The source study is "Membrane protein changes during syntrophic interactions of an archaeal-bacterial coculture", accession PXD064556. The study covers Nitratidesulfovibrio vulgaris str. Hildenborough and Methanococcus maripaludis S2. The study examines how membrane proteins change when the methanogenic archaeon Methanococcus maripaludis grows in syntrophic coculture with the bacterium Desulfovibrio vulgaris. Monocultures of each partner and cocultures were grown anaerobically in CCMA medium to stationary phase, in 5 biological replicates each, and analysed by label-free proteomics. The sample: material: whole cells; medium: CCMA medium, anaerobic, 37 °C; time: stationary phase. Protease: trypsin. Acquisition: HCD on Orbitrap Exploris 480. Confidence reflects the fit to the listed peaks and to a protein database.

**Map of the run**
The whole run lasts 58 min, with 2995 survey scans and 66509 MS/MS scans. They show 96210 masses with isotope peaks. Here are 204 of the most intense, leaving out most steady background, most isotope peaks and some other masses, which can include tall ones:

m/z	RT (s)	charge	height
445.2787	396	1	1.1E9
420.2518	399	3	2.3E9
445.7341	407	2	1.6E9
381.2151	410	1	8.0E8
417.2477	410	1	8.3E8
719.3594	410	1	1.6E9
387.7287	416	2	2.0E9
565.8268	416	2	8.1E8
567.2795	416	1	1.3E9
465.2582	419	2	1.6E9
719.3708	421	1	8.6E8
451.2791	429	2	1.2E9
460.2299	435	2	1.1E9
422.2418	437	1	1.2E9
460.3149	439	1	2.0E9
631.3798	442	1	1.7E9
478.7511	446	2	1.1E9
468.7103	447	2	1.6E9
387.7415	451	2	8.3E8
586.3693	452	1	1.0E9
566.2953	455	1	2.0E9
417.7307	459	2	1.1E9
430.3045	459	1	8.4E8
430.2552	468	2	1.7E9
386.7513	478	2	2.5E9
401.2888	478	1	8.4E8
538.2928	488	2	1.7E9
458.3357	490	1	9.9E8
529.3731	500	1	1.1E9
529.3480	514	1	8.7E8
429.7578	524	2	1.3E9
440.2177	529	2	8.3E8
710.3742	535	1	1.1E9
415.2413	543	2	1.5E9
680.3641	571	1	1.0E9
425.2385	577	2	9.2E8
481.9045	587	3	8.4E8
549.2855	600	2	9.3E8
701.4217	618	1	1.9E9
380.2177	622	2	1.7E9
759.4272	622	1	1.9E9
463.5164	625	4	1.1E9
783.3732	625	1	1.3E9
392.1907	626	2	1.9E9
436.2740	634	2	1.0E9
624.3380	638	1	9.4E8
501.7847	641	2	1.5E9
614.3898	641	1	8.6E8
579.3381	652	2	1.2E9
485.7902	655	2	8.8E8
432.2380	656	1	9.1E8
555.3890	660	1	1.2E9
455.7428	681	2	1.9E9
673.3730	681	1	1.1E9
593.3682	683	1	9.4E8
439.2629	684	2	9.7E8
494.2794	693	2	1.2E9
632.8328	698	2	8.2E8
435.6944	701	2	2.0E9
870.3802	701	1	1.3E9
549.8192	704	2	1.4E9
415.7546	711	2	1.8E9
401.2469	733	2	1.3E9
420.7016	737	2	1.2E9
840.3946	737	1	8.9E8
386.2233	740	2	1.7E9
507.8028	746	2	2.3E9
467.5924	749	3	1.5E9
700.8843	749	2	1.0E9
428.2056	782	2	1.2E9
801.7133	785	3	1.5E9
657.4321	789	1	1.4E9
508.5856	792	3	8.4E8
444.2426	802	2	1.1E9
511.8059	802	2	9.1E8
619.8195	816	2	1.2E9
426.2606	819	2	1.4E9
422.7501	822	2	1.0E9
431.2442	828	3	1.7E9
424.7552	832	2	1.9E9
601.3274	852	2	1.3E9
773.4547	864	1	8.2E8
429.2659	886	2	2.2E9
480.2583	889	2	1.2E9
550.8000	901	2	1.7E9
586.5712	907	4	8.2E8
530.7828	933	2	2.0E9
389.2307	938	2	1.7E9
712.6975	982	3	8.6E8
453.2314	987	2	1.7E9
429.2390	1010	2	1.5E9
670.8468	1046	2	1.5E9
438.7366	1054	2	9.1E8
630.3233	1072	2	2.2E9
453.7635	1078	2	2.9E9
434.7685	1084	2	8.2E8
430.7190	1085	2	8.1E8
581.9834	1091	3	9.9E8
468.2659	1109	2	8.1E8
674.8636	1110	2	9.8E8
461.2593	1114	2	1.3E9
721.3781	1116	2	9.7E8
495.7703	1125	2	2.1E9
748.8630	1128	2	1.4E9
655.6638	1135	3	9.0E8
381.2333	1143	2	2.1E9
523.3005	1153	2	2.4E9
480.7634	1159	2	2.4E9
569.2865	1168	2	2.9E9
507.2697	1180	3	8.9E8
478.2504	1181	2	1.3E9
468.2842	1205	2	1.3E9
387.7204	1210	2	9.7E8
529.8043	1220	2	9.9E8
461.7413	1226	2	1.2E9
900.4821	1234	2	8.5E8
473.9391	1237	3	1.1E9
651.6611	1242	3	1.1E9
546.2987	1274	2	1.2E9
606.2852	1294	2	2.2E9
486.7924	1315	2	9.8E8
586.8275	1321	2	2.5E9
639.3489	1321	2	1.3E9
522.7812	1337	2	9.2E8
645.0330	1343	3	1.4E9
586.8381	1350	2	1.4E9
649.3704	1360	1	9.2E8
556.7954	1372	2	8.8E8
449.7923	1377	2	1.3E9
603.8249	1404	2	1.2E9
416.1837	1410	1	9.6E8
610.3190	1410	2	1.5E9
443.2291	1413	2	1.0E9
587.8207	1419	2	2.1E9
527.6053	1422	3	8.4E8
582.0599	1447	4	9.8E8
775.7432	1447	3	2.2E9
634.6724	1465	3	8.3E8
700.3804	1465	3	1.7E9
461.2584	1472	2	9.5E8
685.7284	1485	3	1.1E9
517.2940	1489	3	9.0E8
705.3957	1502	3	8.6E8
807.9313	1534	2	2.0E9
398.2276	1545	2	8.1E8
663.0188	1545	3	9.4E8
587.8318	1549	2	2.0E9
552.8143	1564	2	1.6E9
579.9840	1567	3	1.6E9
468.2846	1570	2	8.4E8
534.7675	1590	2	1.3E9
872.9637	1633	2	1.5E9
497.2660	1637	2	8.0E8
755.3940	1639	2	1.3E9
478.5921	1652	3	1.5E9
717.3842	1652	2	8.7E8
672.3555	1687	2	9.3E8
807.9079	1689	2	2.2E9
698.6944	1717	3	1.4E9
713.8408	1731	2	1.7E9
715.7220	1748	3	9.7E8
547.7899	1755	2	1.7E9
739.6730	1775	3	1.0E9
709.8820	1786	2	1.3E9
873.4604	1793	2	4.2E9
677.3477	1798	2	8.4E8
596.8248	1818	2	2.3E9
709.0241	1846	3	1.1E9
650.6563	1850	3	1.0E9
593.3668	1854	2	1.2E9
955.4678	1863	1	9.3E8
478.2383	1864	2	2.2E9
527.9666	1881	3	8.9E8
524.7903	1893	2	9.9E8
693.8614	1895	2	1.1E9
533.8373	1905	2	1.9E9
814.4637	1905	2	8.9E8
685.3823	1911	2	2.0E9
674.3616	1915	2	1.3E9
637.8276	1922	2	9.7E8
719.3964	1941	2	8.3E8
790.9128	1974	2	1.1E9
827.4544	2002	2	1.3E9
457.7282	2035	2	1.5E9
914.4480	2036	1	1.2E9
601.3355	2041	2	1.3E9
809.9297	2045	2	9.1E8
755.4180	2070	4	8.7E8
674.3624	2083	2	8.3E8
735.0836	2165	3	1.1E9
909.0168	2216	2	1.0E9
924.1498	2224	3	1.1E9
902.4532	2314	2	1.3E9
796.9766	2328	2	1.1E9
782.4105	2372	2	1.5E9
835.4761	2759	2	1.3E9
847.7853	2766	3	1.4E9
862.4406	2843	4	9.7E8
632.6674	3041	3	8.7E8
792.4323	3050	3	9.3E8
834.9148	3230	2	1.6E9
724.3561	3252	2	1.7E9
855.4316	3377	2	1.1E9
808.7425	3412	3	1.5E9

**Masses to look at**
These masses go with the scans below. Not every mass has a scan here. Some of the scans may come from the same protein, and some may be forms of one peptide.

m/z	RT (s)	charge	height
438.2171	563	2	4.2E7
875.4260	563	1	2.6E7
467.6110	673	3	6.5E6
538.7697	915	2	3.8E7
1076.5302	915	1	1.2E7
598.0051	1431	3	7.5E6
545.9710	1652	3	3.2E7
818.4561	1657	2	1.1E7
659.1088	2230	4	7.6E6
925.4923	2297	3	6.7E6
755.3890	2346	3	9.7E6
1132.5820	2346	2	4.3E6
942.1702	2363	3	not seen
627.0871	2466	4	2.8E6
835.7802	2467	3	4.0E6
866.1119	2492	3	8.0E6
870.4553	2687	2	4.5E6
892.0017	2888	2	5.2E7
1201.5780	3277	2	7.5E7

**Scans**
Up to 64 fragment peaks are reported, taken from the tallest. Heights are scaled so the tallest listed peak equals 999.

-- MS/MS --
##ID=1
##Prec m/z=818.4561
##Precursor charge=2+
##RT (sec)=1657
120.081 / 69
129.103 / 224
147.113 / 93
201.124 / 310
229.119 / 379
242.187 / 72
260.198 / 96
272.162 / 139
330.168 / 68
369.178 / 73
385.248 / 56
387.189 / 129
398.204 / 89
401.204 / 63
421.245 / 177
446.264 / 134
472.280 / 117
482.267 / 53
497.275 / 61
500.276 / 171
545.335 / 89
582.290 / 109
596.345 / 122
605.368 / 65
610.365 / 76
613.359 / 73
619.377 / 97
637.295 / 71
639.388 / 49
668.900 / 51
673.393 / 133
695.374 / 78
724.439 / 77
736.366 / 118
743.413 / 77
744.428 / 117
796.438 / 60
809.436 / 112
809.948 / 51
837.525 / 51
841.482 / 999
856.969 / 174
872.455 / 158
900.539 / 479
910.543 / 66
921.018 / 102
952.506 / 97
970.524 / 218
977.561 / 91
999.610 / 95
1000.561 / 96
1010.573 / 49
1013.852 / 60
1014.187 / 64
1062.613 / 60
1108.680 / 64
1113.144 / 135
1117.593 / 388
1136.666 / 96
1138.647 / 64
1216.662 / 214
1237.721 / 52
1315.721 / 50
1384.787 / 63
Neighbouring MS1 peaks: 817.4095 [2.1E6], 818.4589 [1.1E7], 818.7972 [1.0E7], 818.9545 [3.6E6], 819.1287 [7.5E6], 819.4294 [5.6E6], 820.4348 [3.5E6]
Interpreted peaks: 900.539: y8 | 999.610: y9 | 1136.666: y10 | 637.295: b6 | 736.366: b7
Leading candidate: TPATEHVPVIMLTAR
Probability correct: 60%
Other candidates: none close
Protein: Phosphate regulon transcriptional regulatory protein PhoB (phoB, Q72D47, Nitratidesulfovibrio vulgaris), if the peptide is right
Likely also present: VETGIIKPGDKVVFEPAGAVGEIK (3+, m/z 818.47): 147.113: y1 | 229.119: b2 | 260.198: y2 | 330.168: b3 | 387.189: b4 | 446.264: y4 | 500.276: b5 | 545.335: y5 | 613.359: b6 | 673.393: y7 | 744.428: y8 | 841.482: y9 | 970.524: y10 | 1117.593: y11 | 1138.647: b11 | 1216.662: y12 | 1237.721: b12

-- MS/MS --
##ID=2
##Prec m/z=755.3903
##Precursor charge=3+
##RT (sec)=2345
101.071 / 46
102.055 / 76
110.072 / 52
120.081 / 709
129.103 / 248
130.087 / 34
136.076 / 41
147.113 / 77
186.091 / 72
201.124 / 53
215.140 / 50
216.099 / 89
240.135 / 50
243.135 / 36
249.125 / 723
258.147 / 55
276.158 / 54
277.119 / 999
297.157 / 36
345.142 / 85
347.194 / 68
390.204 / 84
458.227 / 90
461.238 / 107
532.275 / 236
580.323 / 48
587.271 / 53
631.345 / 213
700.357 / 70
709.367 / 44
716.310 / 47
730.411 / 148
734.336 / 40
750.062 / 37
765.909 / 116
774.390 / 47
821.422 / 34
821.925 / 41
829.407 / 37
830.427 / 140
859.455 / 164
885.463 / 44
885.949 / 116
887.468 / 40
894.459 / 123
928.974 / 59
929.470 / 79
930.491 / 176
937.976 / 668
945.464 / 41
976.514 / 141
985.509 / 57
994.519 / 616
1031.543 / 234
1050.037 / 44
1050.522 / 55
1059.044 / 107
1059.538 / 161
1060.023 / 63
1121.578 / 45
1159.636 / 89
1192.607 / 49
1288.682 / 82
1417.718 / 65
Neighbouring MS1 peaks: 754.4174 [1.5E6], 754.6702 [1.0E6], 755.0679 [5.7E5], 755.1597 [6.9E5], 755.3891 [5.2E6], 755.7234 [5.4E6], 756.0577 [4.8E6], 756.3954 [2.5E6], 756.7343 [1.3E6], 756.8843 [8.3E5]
Interpreted peaks: 147.113: y1 | 276.158: y2 | 347.194: y3 | 461.238: y4 | 532.275: y5 | 631.345: y6 | 730.411: y7 | 859.455: y8 | 930.491: y9 | 1031.543: y10 | 1159.636: y11 | 580.323: y11(2+) | 1288.682: y12 | 1417.718: y13 | 709.367: y13(2+) | 765.909: y14(2+) | 830.427: y15(2+) | 894.459: y16(2+) | 937.976: y17(2+) | 994.519: y18(2+) | 1059.044: y19(2+) | 277.119: b2 | 390.204: b3 | 734.336: b6 | 129.103: y1-H2O | 130.087: y1-NH3 | 258.147: y2-H2O | 700.357: y13-H2O(2+) | 821.422: y15-H2O(2+) | 821.925: y15-NH3(2+) | 885.463: y16-H2O(2+) | 885.949: y16-NH3(2+) | 928.974: y17-H2O(2+) | 929.470: y17-NH3(2+) | 985.509: y18-H2O(2+) | 1050.037: y19-H2O(2+) | 829.407: b7-H2O | 1050.522: b19-H2O(2+) | 249.125: a2 | 201.124: internal-IS | 215.140: internal-EI-CO | 216.099: internal-SQ | 243.135: internal-EI | 345.142: internal-SQE | 458.227: internal-EISQ | 101.071: immonium Q | 102.055: immonium E | 120.081: immonium F | 1059.538: y19(2+) 13C
Leading candidate: FEISQELEEKTAEVVANAEK
Probability correct: 99%
Other candidates: none close
Protein: Large ribosomal subunit protein eL8 (rpl7ae, P62426, Methanococcus maripaludis)

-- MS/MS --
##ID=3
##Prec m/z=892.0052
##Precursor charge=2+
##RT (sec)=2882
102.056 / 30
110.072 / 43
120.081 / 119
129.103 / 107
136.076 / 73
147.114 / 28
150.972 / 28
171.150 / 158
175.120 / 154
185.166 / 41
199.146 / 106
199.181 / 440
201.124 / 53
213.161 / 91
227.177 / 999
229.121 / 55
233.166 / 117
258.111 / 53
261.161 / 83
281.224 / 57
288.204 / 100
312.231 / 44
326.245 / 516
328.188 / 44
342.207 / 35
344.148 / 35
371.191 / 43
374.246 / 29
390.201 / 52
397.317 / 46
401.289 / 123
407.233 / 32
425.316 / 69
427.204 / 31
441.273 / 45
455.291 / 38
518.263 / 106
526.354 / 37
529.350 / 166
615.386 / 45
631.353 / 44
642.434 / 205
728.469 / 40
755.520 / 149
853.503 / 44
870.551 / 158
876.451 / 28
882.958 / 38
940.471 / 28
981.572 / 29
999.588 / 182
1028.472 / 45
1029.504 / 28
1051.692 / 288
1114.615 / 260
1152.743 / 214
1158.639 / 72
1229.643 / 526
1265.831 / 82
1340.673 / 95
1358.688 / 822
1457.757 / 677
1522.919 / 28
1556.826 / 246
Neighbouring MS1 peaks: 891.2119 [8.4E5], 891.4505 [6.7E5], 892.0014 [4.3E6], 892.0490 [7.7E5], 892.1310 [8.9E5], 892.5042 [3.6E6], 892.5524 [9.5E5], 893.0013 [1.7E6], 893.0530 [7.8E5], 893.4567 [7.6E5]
Interpreted peaks: 175.120: y1 | 288.204: y2 | 401.289: y3 | 529.350: y4 | 642.434: y5 | 755.520: y6 | 870.551: y7 | 999.588: y8 | 1114.615: y9 | 1229.643: y10 | 1358.688: y11 | 1457.757: y12 | 1556.826: y13 | 227.177: b2 | 326.245: b3 | 425.316: b4 | 981.572: y8-H2O | 1340.673: y11-H2O | 199.181: a2 | 397.317: a4 | 171.150: internal-VV-CO | 185.166: internal-LV-CO | 199.146: internal-VV | 201.124: internal-VE-CO | 213.161: internal-LV | 229.121: internal-VE | 312.231: internal-LVV | 328.188: internal-VVE | 342.207: internal-DIL | 344.148: internal-VED | 441.273: internal-LVVE | 102.056: immonium E
Leading candidate: ILVVEDDEDILQLLR
Probability correct: 99%
Other candidates: none close
Protein: Phosphate regulon transcriptional regulatory protein PhoB (phoB, Q72D47, Nitratidesulfovibrio vulgaris)

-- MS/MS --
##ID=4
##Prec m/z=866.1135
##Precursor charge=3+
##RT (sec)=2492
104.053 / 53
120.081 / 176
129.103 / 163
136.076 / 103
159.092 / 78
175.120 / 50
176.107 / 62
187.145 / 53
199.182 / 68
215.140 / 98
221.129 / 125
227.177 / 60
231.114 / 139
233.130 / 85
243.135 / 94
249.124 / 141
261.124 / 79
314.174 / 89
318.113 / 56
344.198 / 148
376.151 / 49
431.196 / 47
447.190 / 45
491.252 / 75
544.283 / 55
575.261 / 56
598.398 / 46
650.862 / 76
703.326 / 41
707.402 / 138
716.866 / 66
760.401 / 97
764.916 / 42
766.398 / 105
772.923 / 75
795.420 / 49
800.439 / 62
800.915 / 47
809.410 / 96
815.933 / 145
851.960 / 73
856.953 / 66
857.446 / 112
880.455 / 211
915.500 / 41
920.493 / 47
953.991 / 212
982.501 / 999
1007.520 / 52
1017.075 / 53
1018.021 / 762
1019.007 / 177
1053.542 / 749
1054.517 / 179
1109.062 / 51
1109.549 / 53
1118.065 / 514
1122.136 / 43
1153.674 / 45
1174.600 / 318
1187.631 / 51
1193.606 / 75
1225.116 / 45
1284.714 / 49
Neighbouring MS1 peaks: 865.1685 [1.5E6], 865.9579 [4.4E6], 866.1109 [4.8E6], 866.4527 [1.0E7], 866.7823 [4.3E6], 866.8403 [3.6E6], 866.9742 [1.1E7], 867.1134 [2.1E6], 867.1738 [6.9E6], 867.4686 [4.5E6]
Interpreted peaks: 175.120: y1 | 760.401: y7 | 716.866: y14(2+) | 766.398: y15(2+) | 815.933: y16(2+) | 880.455: y17(2+) | 953.991: y18(2+) | 982.501: y19(2+) | 1018.021: y20(2+) | 1053.542: y21(2+) | 1118.065: y22(2+) | 1174.600: y23(2+) | 1225.116: y24(2+) | 249.124: b2 | 491.252: b4 | 1109.062: y22-H2O(2+) | 1109.549: y22-NH3(2+) | 231.114: b2-H2O | 344.198: b3-H2O | 544.283: b5-H2O | 221.129: a2 | 187.145: internal-TL-CO | 215.140: internal-TL | 243.135: internal-LE | 314.174: internal-LEA | 120.081: immonium F
Leading candidate: FTLEAAGFEVVTAATGRDGLESAQR
Probability correct: 99%
Other candidates: none close
Protein: Phosphate regulon transcriptional regulatory protein PhoB (phoB, Q72D47, Nitratidesulfovibrio vulgaris)

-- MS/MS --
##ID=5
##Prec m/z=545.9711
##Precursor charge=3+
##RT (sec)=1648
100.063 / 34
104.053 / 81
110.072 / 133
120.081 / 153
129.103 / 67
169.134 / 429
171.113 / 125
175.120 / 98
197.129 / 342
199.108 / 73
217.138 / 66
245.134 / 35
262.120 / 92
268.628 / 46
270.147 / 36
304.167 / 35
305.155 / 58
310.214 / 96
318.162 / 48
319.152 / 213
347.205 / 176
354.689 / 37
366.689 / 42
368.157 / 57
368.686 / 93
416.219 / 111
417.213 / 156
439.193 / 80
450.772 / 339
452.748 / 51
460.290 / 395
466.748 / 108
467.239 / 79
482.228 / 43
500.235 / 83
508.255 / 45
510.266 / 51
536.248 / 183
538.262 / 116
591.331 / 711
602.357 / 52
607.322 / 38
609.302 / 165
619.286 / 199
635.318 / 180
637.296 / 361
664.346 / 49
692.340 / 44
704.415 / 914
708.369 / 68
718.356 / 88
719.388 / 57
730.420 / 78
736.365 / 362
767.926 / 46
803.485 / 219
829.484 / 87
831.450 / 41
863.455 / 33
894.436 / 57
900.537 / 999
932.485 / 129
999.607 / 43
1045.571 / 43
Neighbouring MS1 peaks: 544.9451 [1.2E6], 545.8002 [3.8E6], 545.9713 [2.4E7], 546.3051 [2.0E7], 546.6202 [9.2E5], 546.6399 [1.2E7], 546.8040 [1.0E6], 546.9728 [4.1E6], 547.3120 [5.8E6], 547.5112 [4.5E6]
Interpreted peaks: 175.120: y1 | 347.205: y3 | 460.290: y4 | 591.331: y5 | 704.415: y6 | 803.485: y7 | 900.537: y8 | 450.772: y8(2+) | 999.607: y9 | 767.926: y14(2+) | 199.108: b2 | 270.147: b3 | 500.235: b5 | 637.296: b6 | 319.152: b6(2+) | 736.365: b7 | 368.686: b7(2+) | 417.213: b8(2+) | 932.485: b9 | 466.748: b9(2+) | 1045.571: b10 | 482.228: b5-H2O | 619.286: b6-H2O | 718.356: b7-H2O | 171.113: a2 | 609.302: a6 | 708.369: a7 | 169.134: internal-VP-CO | 197.129: internal-VP | 217.138: internal-IM-CO | 245.134: internal-IM | 310.214: internal-PVI | 368.157: internal-TEH | 439.193: internal-ATEH | 536.248: internal-PATEH | 635.318: internal-PATEHV | 104.053: immonium M | 110.072: immonium H
Leading candidate: TPATEHVPVIMLTAR
Probability correct: 99%
Other candidates: none close
Protein: Phosphate regulon transcriptional regulatory protein PhoB (phoB, Q72D47, Nitratidesulfovibrio vulgaris)

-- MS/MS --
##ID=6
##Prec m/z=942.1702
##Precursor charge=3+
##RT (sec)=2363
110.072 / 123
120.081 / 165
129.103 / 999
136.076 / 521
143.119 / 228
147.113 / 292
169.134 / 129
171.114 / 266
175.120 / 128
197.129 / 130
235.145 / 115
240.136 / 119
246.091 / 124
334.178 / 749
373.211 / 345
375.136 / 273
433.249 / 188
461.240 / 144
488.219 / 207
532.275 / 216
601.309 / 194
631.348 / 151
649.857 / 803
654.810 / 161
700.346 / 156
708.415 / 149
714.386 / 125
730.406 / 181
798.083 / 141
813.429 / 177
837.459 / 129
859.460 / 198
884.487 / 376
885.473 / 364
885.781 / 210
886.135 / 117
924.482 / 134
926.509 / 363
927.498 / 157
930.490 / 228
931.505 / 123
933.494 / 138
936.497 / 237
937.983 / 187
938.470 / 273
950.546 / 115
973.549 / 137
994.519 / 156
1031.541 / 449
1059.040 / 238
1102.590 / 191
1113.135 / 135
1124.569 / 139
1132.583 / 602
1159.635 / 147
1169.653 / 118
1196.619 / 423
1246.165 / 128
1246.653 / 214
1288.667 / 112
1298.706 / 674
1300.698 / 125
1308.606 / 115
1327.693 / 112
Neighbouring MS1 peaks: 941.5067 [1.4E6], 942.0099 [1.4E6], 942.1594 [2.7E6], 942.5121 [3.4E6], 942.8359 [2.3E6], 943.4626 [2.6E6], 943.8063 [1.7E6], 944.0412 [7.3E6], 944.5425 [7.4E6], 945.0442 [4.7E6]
Compared with scan 2, this peptide measures about 560.34 Da heavier. Recurring here: scan 2's y8, y9, y10, y11, y12, y17(2+), y18(2+) and y19(2+). Shifted by that mass: that scan's b2 to 837.459 (b7 here), b3 to 950.546 (b8 here).
Interpreted peaks: 147.113: y1 | 461.240: y4 | 532.275: y5 | 631.348: y6 | 730.406: y7 | 859.460: y8 | 930.490: y9 | 1031.541: y10 | 1159.635: y11 | 1288.667: y12 | 937.983: y17(2+) | 994.519: y18(2+) | 1059.040: y19(2+) | 1132.583: y20(2+) | 1196.619: y21(2+) | 1246.165: y22(2+) | 1327.693: y23(2+) | 171.114: b2 | 334.178: b3 | 433.249: b4 | 708.415: b6 | 837.459: b7 | 950.546: b8 | 129.103: y1-H2O | 143.119: a2 | 936.497: precursor-NH3(3+) | 120.081: immonium F | 136.076: immonium Y
Leading candidate: AVYVKFEISQELEEKTAEVVANAEK
Probability correct: 99%
Other candidates: none close
Protein: Large ribosomal subunit protein eL8 (rpl7ae, P62426, Methanococcus maripaludis)

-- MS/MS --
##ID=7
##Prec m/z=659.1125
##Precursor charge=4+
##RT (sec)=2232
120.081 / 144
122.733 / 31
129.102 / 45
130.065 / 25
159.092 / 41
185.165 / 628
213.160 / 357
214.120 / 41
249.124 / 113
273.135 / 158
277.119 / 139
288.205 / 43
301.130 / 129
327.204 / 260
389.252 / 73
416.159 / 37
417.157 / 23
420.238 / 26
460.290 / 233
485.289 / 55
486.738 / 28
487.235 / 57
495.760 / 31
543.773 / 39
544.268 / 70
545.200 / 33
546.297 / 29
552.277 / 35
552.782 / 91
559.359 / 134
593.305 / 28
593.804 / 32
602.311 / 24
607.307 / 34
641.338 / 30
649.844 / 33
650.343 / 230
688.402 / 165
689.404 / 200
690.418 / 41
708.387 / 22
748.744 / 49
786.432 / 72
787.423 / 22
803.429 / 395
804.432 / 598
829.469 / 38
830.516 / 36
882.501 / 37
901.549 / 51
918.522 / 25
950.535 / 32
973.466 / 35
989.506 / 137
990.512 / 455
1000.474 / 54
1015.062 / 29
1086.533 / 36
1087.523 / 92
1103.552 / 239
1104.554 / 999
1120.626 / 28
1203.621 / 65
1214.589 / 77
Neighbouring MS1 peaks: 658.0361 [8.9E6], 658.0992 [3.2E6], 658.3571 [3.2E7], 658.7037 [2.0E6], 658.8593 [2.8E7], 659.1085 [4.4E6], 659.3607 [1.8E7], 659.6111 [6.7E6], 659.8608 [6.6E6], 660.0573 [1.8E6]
Relative to scan 2, the neutral mass is about 369.27 Da heavier. Shared peaks include that scan's b2. Moved by the same mass, divided by the ion's charge: that scan's y4 to 830.516 (y7 here), y5 to 901.549 (y8 here), y14(2+) to 950.535 (y17(2+) here), y15(2+) to 1015.062 (y18(2+) here).
Interpreted peaks: 830.516: y7 | 901.549: y8 | 829.469: y15(2+) | 950.535: y17(2+) | 1015.062: y18(2+) | 748.744: y20(3+) | 786.432: y21(3+) | 277.119: b2 | 129.102: y1-H2O | 249.124: a2 | 120.081: immonium F
Leading candidate: FEISQELEEKTAEVVANAEKIKK
Probability correct: 90%
Other candidates: none close
Protein: Large ribosomal subunit protein eL8 (rpl7ae, P62426, Methanococcus maripaludis)
Likely also present: LVNWDEVATRL (2+, m/z 658.36): 213.160: b2 | 288.205: y2 | 327.204: b3 | 389.252: y3 | 460.290: y4 | 559.359: y5 | 688.402: y6 | 803.429: y7 | 989.506: y8 | 1103.552: y9

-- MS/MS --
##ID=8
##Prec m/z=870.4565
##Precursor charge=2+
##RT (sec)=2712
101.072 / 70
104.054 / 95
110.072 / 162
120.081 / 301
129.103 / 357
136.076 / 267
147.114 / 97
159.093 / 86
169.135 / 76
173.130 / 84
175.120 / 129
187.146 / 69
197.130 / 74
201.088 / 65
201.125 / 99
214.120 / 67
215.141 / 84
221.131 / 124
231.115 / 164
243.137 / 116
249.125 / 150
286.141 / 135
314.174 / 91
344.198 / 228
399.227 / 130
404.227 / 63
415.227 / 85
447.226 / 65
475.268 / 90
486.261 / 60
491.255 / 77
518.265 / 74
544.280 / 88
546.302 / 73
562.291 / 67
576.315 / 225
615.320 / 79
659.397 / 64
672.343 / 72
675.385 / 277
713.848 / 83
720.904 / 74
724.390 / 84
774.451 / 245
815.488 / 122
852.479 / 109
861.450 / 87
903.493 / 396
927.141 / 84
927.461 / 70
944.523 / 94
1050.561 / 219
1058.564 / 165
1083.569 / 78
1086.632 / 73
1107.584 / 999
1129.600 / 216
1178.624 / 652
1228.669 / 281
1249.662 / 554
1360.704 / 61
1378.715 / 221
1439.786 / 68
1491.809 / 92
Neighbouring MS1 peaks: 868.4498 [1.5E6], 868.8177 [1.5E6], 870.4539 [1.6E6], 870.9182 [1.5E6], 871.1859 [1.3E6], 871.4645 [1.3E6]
Compared with scan 4, this peptide measures about 856.42 Da lighter. The peaks in common include that scan's b2, b4 and y1.
Interpreted peaks: 175.120: y1 | 404.227: y4 | 475.268: y5 | 576.315: y6 | 675.385: y7 | 774.451: y8 | 903.493: y9 | 1050.561: y10 | 1107.584: y11 | 1178.624: y12 | 1249.662: y13 | 1378.715: y14 | 249.125: b2 | 491.255: b4 | 562.291: b5 | 1360.704: y14-H2O | 231.115: b2-H2O | 344.198: b3-H2O | 544.280: b5-H2O | 615.320: b6-H2O | 672.343: b7-H2O | 221.131: a2 | 861.450: precursor-H2O(2+) | 173.130: internal-VT-CO | 187.146: internal-TL-CO | 197.130: internal-TL-H2O | 201.088: internal-EA | 201.125: internal-VT | 215.141: internal-TL | 243.137: internal-LE | 314.174: internal-LEA | 120.081: immonium F
Leading candidate: FTLEAAGFEVVTAATGR
Probability correct: 99%
Other candidates: none close
Protein: Phosphate regulon transcriptional regulatory protein PhoB (phoB, Q72D47, Nitratidesulfovibrio vulgaris)

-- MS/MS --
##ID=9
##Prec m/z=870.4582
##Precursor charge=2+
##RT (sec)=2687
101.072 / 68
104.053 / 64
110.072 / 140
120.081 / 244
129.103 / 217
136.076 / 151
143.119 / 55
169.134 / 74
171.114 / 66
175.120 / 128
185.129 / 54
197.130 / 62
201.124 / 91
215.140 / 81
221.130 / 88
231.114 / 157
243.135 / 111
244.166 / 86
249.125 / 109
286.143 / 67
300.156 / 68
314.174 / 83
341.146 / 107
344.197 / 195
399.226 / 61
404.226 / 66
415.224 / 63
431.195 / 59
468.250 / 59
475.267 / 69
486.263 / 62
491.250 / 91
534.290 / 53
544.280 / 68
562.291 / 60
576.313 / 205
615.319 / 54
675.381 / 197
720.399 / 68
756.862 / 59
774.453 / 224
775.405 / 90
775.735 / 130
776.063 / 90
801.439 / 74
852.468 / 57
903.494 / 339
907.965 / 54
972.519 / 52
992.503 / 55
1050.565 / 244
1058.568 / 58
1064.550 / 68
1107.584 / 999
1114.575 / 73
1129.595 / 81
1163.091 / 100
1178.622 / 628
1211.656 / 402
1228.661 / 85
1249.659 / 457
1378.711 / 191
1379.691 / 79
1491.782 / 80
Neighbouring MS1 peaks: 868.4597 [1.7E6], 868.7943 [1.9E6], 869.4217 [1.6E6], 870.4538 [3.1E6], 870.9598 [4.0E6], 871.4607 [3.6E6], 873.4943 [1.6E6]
Same precursor as scan 8 and at about the same time. The peaks in common include that scan's y7, y8, y9, y10, y11, y12, y13 and y14.
Interpreted peaks: 175.120: y1 | 404.226: y4 | 475.267: y5 | 576.313: y6 | 675.381: y7 | 774.453: y8 | 903.494: y9 | 1050.565: y10 | 1107.584: y11 | 1178.622: y12 | 1249.659: y13 | 1378.711: y14 | 1491.782: y15 | 249.125: b2 | 491.250: b4 | 562.291: b5 | 231.114: b2-H2O | 344.197: b3-H2O | 544.280: b5-H2O | 615.319: b6-H2O | 221.130: a2 | 197.130: internal-TL-H2O | 201.124: internal-VT | 215.140: internal-TL | 243.135: internal-LE | 314.174: internal-LEA | 415.224: internal-TLEA | 120.081: immonium F
Leading candidate: FTLEAAGFEVVTAATGR
Probability correct: 99%
Other candidates: none close
Protein: Phosphate regulon transcriptional regulatory protein PhoB (phoB, Q72D47, Nitratidesulfovibrio vulgaris)

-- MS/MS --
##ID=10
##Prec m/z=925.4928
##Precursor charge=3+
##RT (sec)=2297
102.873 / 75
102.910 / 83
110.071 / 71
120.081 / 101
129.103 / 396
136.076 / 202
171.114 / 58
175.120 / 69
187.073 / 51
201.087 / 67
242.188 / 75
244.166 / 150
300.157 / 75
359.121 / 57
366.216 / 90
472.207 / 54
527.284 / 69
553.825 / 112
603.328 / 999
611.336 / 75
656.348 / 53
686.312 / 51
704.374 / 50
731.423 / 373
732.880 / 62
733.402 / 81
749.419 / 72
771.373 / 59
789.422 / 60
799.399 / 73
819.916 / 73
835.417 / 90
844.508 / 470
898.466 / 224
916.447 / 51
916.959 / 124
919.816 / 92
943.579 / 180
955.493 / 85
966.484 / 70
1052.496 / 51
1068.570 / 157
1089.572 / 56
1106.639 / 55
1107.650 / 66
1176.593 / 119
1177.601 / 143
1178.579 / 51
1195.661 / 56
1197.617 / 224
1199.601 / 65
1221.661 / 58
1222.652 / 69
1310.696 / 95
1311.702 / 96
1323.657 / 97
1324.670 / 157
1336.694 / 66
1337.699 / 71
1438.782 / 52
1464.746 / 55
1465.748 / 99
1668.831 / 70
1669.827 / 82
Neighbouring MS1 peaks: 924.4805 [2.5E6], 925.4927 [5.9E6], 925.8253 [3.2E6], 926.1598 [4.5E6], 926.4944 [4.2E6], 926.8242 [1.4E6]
Interpreted peaks: 175.120: y1 | 603.328: y5 | 731.423: y6 | 366.216: y6(2+) | 844.508: y7 | 943.579: y8 | 1106.639: y9 | 553.825: y9(2+) | 1221.661: y10 | 611.336: y10(2+) | 1336.694: y11 | 704.374: y12(2+) | 1464.746: y13 | 732.880: y13(2+) | 789.422: y14(2+) | 187.073: b2 | 686.312: b6 | 799.399: b7 | 898.466: b8 | 955.493: b9 | 1068.570: b10 | 1197.617: b11 | 1310.696: b12 | 1668.831: b16 | 916.447: b17(2+) | 919.816: precursor-NH3(3+) | 171.114: internal-GL | 242.188: internal-IK | 359.121: internal-GADD | 120.081: immonium F | 136.076: immonium Y | 1107.650: y9 13C | 1311.702: b12 13C | 1337.699: y11 13C | 1669.827: b16 13C
Leading candidate: GEEVDRIVGLELGADDYVIKPFSPR
Probability correct: 99%
Other candidates: none close
Protein: Phosphate regulon transcriptional regulatory protein PhoB (phoB, Q72D47, Nitratidesulfovibrio vulgaris)
Likely also present: EAVNLFSDGTLTGGMIPK (2+, m/z 925.48): 201.087: b2 | 244.166: y2 | 300.157: b3 | 527.284: b5 | 1089.572: y11 | 1176.593: y12

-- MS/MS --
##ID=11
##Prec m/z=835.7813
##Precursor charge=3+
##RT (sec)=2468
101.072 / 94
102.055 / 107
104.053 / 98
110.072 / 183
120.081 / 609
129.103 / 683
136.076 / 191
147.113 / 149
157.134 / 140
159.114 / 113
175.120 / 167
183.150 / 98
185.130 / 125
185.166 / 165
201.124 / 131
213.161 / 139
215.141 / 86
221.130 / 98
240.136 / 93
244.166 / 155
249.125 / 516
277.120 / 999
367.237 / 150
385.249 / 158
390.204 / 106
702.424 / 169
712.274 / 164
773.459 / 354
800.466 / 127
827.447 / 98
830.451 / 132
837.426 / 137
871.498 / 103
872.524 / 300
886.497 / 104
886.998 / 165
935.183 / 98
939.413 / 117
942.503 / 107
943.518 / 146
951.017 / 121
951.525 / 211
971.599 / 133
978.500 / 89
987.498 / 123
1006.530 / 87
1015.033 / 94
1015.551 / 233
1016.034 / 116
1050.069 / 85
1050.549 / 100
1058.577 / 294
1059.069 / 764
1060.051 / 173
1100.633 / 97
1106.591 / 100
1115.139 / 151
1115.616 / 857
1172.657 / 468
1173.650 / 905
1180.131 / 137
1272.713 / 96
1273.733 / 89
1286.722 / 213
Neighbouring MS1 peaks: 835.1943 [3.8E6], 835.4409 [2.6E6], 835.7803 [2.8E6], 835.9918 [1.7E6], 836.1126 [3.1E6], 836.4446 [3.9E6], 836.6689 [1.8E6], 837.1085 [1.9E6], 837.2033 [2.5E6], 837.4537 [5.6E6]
Compared with scan 7, this peptide measures about 128.10 Da lighter. Recurring here: scan 7's b2. Moved by the same mass, divided by the ion's charge: scan 7's y7 to 702.424 (y6 here), y8 to 773.459 (y7 here), y17(2+) to 886.497 (y16(2+) here), y18(2+) to 951.017 (y17(2+) here).
Interpreted peaks: 147.113: y1 | 702.424: y6 | 773.459: y7 | 872.524: y8 | 971.599: y9 | 1100.633: y10 | 1272.713: y12 | 886.497: y16(2+) | 951.017: y17(2+) | 1015.033: y18(2+) | 1058.577: y19(2+) | 277.120: b2 | 390.204: b3 | 129.103: y1-H2O | 942.503: y17-NH3(2+) | 1006.530: y18-NH3(2+) | 1106.591: y20-NH3(2+) | 249.125: a2 | 101.072: immonium Q | 102.055: immonium E | 120.081: immonium F | 886.998: y16(2+) 13C | 951.525: y17(2+) 13C
Leading candidate: FEISQELEEKTAEVVANAEKIK
Probability correct: 99%
Other candidates: none close
Protein: Large ribosomal subunit protein eL8 (rpl7ae, P62426, Methanococcus maripaludis)

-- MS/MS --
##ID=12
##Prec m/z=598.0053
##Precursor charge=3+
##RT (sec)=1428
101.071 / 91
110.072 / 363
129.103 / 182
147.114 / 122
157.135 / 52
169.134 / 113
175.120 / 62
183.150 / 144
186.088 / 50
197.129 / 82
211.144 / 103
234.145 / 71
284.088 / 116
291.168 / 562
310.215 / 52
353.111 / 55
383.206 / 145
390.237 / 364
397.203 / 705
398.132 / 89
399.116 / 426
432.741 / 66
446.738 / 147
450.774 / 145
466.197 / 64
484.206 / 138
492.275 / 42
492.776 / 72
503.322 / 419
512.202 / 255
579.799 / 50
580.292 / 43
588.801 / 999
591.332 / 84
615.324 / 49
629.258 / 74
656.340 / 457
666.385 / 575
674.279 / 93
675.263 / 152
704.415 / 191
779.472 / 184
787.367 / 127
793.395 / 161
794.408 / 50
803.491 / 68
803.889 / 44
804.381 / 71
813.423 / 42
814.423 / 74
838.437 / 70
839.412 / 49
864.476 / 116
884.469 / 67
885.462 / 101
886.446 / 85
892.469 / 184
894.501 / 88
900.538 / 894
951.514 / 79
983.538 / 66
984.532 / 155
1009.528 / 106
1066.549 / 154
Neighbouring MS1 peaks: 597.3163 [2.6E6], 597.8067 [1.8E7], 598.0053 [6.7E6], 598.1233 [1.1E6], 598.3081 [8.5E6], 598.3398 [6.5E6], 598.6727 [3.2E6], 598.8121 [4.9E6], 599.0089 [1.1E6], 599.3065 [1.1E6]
Against scan 5, the neutral mass is about 156.10 Da heavier. Shared peaks include scan 5's y1, y5, y6, y7, y8 and y8(2+). Moved by the same mass, divided by the ion's charge: scan 5's b5 to 656.340 (b6 here), b6 to 793.395 (b7 here), b6(2+) to 397.203 (b7(2+) here), b7 to 892.469 (b8 here), b7(2+) to 446.738 (b8(2+) here).
Interpreted peaks: 175.120: y1 | 591.332: y5 | 704.415: y6 | 803.491: y7 | 900.538: y8 | 450.774: y8(2+) | 656.340: b6 | 793.395: b7 | 397.203: b7(2+) | 892.469: b8 | 446.738: b8(2+) | 864.476: a8 | 310.215: internal-PVI | 110.072: immonium H
Leading candidate: RTPATEHVPVIMLTAR
Probability correct: 90%
Other candidates: none close
Protein: Phosphate regulon transcriptional regulatory protein PhoB (phoB, Q72D47, Nitratidesulfovibrio vulgaris)
Likely also present: QGDDLYLVGSK (2+, m/z 597.81): 147.114: y1 | 186.088: b2 | 234.145: y2 | 291.168: y3 | 390.237: y4 | 503.322: y5 | 666.385: y6 | 779.472: y7 | 894.501: y8 | 1009.528: y9 | 1066.549: y10

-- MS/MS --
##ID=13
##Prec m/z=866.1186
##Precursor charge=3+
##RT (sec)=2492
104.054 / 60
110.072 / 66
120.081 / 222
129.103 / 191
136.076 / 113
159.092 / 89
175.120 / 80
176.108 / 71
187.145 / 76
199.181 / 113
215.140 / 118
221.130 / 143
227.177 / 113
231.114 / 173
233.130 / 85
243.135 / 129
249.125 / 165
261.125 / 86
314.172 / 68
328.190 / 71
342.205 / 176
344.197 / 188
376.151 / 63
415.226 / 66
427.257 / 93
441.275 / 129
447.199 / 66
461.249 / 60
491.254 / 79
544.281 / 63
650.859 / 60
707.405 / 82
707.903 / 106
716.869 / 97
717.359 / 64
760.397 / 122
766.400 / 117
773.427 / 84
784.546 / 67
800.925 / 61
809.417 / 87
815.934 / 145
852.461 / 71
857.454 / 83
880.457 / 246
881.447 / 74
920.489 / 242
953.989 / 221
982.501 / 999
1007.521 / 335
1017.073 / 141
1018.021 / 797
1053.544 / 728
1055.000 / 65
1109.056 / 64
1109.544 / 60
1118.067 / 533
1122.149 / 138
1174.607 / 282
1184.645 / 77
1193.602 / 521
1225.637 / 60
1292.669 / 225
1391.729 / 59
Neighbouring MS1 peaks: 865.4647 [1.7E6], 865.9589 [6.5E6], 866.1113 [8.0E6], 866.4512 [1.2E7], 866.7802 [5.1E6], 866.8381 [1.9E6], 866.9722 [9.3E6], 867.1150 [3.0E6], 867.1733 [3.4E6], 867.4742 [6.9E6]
Same precursor as scan 4 and at about the same time. The peaks in common include that scan's y16(2+), y17(2+), y18(2+), y19(2+), y20(2+), y21(2+), y22(2+) and y23(2+).
Interpreted peaks: 175.120: y1 | 461.249: y4 | 760.397: y7 | 716.869: y14(2+) | 766.400: y15(2+) | 815.934: y16(2+) | 880.457: y17(2+) | 953.989: y18(2+) | 982.501: y19(2+) | 1018.021: y20(2+) | 1053.544: y21(2+) | 1118.067: y22(2+) | 1174.607: y23(2+) | 249.125: b2 | 491.254: b4 | 1109.056: y22-H2O(2+) | 1109.544: y22-NH3(2+) | 231.114: b2-H2O | 344.197: b3-H2O | 544.281: b5-H2O | 221.130: a2 | 187.145: internal-TL-CO | 215.140: internal-TL | 243.135: internal-LE | 314.172: internal-LEA | 328.190: internal-EVV | 120.081: immonium F
Leading candidate: FTLEAAGFEVVTAATGRDGLESAQR
Probability correct: 90%
Other candidates: none close
Protein: Phosphate regulon transcriptional regulatory protein PhoB (phoB, Q72D47, Nitratidesulfovibrio vulgaris)
Likely also present: IDIVVWSPEIATYAR (2+, m/z 866.97): 342.205: b3 | 441.275: b4 | 920.489: y8 | 1007.521: y9 | 1193.602: y10 | 1292.669: y11

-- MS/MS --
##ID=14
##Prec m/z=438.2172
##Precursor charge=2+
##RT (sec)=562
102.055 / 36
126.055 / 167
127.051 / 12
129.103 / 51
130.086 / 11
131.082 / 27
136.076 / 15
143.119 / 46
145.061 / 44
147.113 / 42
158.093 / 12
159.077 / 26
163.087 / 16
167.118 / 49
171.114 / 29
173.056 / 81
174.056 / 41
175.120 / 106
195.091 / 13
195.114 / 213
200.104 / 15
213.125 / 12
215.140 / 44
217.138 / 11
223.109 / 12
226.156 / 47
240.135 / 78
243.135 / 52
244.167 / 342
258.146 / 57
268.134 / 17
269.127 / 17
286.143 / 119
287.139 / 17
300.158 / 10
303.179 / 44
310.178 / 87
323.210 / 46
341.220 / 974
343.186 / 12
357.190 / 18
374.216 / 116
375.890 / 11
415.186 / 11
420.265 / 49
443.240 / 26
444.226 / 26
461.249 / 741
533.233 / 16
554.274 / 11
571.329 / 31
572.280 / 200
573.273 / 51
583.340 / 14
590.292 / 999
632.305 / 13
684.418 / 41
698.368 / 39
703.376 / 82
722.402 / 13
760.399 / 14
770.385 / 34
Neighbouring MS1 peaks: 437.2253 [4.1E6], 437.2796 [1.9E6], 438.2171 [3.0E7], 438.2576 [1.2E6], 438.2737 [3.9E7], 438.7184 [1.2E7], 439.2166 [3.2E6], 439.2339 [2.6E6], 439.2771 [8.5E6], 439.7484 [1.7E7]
Compared with scan 13, this peptide measures about 1720.91 Da lighter. Shared peaks include scan 13's y1, y4 and y7.
Interpreted peaks: 175.120: y1 | 303.179: y2 | 374.216: y3 | 461.249: y4 | 590.292: y5 | 703.376: y6 | 760.399: y7 | 173.056: b2 | 286.143: b3 | 415.186: b4 | 158.093: y1-NH3 | 357.190: y3-NH3 | 443.240: y4-H2O | 444.226: y4-NH3 | 572.280: y5-H2O | 287.139: y5-NH3(2+) | 343.186: y6-H2O(2+) | 268.134: b3-H2O | 145.061: a2 | 258.146: a3 | 131.082: internal-SA-CO | 143.119: internal-GL-CO | 159.077: internal-SA | 171.114: internal-GL | 200.104: internal-AQ | 215.140: internal-LE-CO | 243.135: internal-LE | 300.158: internal-GLE | 102.055: immonium E
Leading candidate: DGLESAQR
Probability correct: 99%
Other candidates: none close
Protein: Phosphate regulon transcriptional regulatory protein PhoB (phoB, Q72D47, Nitratidesulfovibrio vulgaris)

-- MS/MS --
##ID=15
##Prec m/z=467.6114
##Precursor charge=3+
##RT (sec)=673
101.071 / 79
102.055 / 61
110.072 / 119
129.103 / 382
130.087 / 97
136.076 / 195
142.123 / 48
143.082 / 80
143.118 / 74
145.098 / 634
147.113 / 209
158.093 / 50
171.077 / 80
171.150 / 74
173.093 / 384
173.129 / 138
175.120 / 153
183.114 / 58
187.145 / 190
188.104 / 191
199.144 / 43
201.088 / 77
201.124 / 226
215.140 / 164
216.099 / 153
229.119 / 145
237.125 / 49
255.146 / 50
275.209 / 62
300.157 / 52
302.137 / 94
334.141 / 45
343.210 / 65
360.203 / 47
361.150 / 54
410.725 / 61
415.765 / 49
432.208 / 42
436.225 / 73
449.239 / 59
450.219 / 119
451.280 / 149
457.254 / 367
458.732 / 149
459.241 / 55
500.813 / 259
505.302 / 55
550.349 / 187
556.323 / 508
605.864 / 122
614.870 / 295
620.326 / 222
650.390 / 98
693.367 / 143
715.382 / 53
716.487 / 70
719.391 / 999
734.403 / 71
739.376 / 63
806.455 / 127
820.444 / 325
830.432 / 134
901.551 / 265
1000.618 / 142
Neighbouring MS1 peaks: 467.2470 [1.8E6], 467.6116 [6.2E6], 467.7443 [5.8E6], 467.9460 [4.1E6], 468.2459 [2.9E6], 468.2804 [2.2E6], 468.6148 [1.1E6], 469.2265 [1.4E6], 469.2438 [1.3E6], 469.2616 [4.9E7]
Interpreted peaks: 147.113: y1 | 275.209: y2 | 415.765: y7(2+) | 901.551: y8 | 451.280: y8(2+) | 1000.618: y9 | 500.813: y9(2+) | 550.349: y10(2+) | 614.870: y11(2+) | 650.390: y12(2+) | 173.093: b2 | 302.137: b3 | 129.103: y1-H2O | 130.087: y1-NH3 | 605.864: y11-H2O(2+) | 145.098: a2 | 300.157: internal-AEV | 102.055: immonium E
Leading candidate: TAEVVANAEKIKK
Probability correct: 99%
Other candidates: none close
Protein: Large ribosomal subunit protein eL8 (rpl7ae, P62426, Methanococcus maripaludis)
Likely also present: NTYVNAPR (2+, m/z 467.74): 175.120: y1 | 216.099: b2 | 343.210: y3 | 457.254: y4 | 556.323: y5 | 719.391: y6

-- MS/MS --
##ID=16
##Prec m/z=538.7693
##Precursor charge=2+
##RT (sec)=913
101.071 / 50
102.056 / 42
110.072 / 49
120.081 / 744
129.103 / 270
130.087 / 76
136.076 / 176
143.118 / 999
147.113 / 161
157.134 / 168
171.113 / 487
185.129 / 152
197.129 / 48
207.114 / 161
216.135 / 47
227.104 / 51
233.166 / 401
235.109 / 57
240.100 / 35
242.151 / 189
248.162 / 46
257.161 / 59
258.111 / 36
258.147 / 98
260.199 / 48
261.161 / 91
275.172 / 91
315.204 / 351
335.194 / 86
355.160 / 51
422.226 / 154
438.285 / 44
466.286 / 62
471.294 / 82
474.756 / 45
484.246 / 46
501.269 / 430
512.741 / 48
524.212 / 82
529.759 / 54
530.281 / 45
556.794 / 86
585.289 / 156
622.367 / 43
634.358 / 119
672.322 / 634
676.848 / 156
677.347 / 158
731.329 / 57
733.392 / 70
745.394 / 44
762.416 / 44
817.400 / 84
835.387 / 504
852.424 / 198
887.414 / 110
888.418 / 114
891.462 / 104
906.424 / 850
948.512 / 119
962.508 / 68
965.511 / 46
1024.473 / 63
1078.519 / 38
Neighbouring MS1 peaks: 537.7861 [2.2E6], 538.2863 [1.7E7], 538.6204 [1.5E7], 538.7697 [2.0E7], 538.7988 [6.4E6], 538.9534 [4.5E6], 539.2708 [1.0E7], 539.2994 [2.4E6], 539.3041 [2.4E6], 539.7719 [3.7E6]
Interpreted peaks: 147.113: y1 | 248.162: y2 | 335.194: y3 | 422.226: y4 | 585.289: y5 | 672.322: y6 | 835.387: y7 | 906.424: y8 | 171.113: b2 | 242.151: b3 | 129.103: y1-H2O | 130.087: y1-NH3 | 888.418: y8-H2O | 143.118: a2 | 529.759: precursor-H2O(2+) | 157.134: internal-IA-CO | 185.129: internal-IA | 207.114: internal-AY-CO | 235.109: internal-AY | 136.076: immonium Y
Leading candidate: GIAYSYSSTK
Probability correct: 99%
Other candidates: none close
Protein: Large ribosomal subunit protein eL8 (rpl7ae, P62426, Methanococcus maripaludis)

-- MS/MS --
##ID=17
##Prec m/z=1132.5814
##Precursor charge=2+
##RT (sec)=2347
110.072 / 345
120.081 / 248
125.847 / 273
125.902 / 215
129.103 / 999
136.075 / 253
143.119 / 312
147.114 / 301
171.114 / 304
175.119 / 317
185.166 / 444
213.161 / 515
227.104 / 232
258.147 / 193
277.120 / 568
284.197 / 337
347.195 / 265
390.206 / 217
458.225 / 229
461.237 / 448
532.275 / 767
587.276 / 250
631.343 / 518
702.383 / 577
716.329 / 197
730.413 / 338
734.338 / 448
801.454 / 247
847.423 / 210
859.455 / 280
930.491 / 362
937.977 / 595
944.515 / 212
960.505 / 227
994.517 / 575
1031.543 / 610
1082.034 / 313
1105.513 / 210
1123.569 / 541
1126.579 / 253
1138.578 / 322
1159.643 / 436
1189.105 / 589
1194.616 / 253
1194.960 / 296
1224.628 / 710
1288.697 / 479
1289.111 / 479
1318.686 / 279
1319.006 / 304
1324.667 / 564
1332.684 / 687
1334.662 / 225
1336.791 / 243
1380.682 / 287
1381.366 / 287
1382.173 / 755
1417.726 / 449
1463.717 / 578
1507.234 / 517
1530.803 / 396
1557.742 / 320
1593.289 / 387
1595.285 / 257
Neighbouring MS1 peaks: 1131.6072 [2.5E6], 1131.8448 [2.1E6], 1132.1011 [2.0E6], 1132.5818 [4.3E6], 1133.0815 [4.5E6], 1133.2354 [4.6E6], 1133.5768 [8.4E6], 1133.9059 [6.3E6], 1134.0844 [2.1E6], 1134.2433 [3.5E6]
Same neutral mass as scan 2, in a different charge state and at about the same time. Recurring here: scan 2's y7, y8, y9, y10, y11, y13, y17(2+) and y18(2+).
Interpreted peaks: 147.114: y1 | 347.195: y3 | 461.237: y4 | 532.275: y5 | 631.343: y6 | 730.413: y7 | 859.455: y8 | 930.491: y9 | 1031.543: y10 | 1159.643: y11 | 1417.726: y13 | 1530.803: y14 | 937.977: y17(2+) | 994.517: y18(2+) | 277.120: b2 | 390.206: b3 | 734.338: b6 | 847.423: b7 | 1105.513: b9 | 1334.662: b11 | 129.103: y1-H2O | 258.147: y2-H2O | 716.329: b6-H2O | 1123.569: precursor-H2O(2+) | 143.119: internal-VA-CO | 171.114: internal-VA | 458.225: internal-EISQ | 120.081: immonium F
Leading candidate: FEISQELEEKTAEVVANAEK
Probability correct: 99%
Other candidates: none close
Protein: Large ribosomal subunit protein eL8 (rpl7ae, P62426, Methanococcus maripaludis)

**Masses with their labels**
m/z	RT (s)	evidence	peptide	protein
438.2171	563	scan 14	DGLESAQR	phoB
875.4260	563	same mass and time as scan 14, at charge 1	DGLESAQR	phoB
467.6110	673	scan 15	TAEVVANAEKIKK	rpl7ae
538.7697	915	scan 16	GIAYSYSSTK	rpl7ae
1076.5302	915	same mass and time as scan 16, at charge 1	GIAYSYSSTK	rpl7ae
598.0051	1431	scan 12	RTPATEHVPVIMLTAR	phoB
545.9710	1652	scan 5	TPATEHVPVIMLTAR	phoB
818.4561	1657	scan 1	TPATEHVPVIMLTAR (uncertain)	phoB, if the peptide is right
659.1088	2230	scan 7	FEISQELEEKTAEVVANAEKIKK	rpl7ae
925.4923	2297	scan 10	GEEVDRIVGLELGADDYVIKPFSPR	phoB
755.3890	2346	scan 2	FEISQELEEKTAEVVANAEK	rpl7ae
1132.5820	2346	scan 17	FEISQELEEKTAEVVANAEK	rpl7ae
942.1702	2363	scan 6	AVYVKFEISQELEEKTAEVVANAEK	rpl7ae
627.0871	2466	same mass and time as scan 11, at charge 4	FEISQELEEKTAEVVANAEKIK	rpl7ae
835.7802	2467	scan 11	FEISQELEEKTAEVVANAEKIK	rpl7ae
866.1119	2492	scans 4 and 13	FTLEAAGFEVVTAATGRDGLESAQR	phoB
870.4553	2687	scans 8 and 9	FTLEAAGFEVVTAATGR	phoB
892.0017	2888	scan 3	ILVVEDDEDILQLLR	phoB
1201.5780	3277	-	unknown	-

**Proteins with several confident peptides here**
- Scans 2, 6, 7, 11, 15, 16 and 17: 6 peptides of Large ribosomal subunit protein eL8 (rpl7ae, P62426, Methanococcus maripaludis). These scans cover residues 2-29 and 69-78 of its 117 residues.
- Scans 3, 4, 5, 8, 9, 10, 12, 13 and 14: 7 peptides of Phosphate regulon transcriptional regulatory protein PhoB (phoB, Q72D47, Nitratidesulfovibrio vulgaris). These scans cover residues 6-45 and 71-111 of its 229 residues. Scan 1 may belong here too.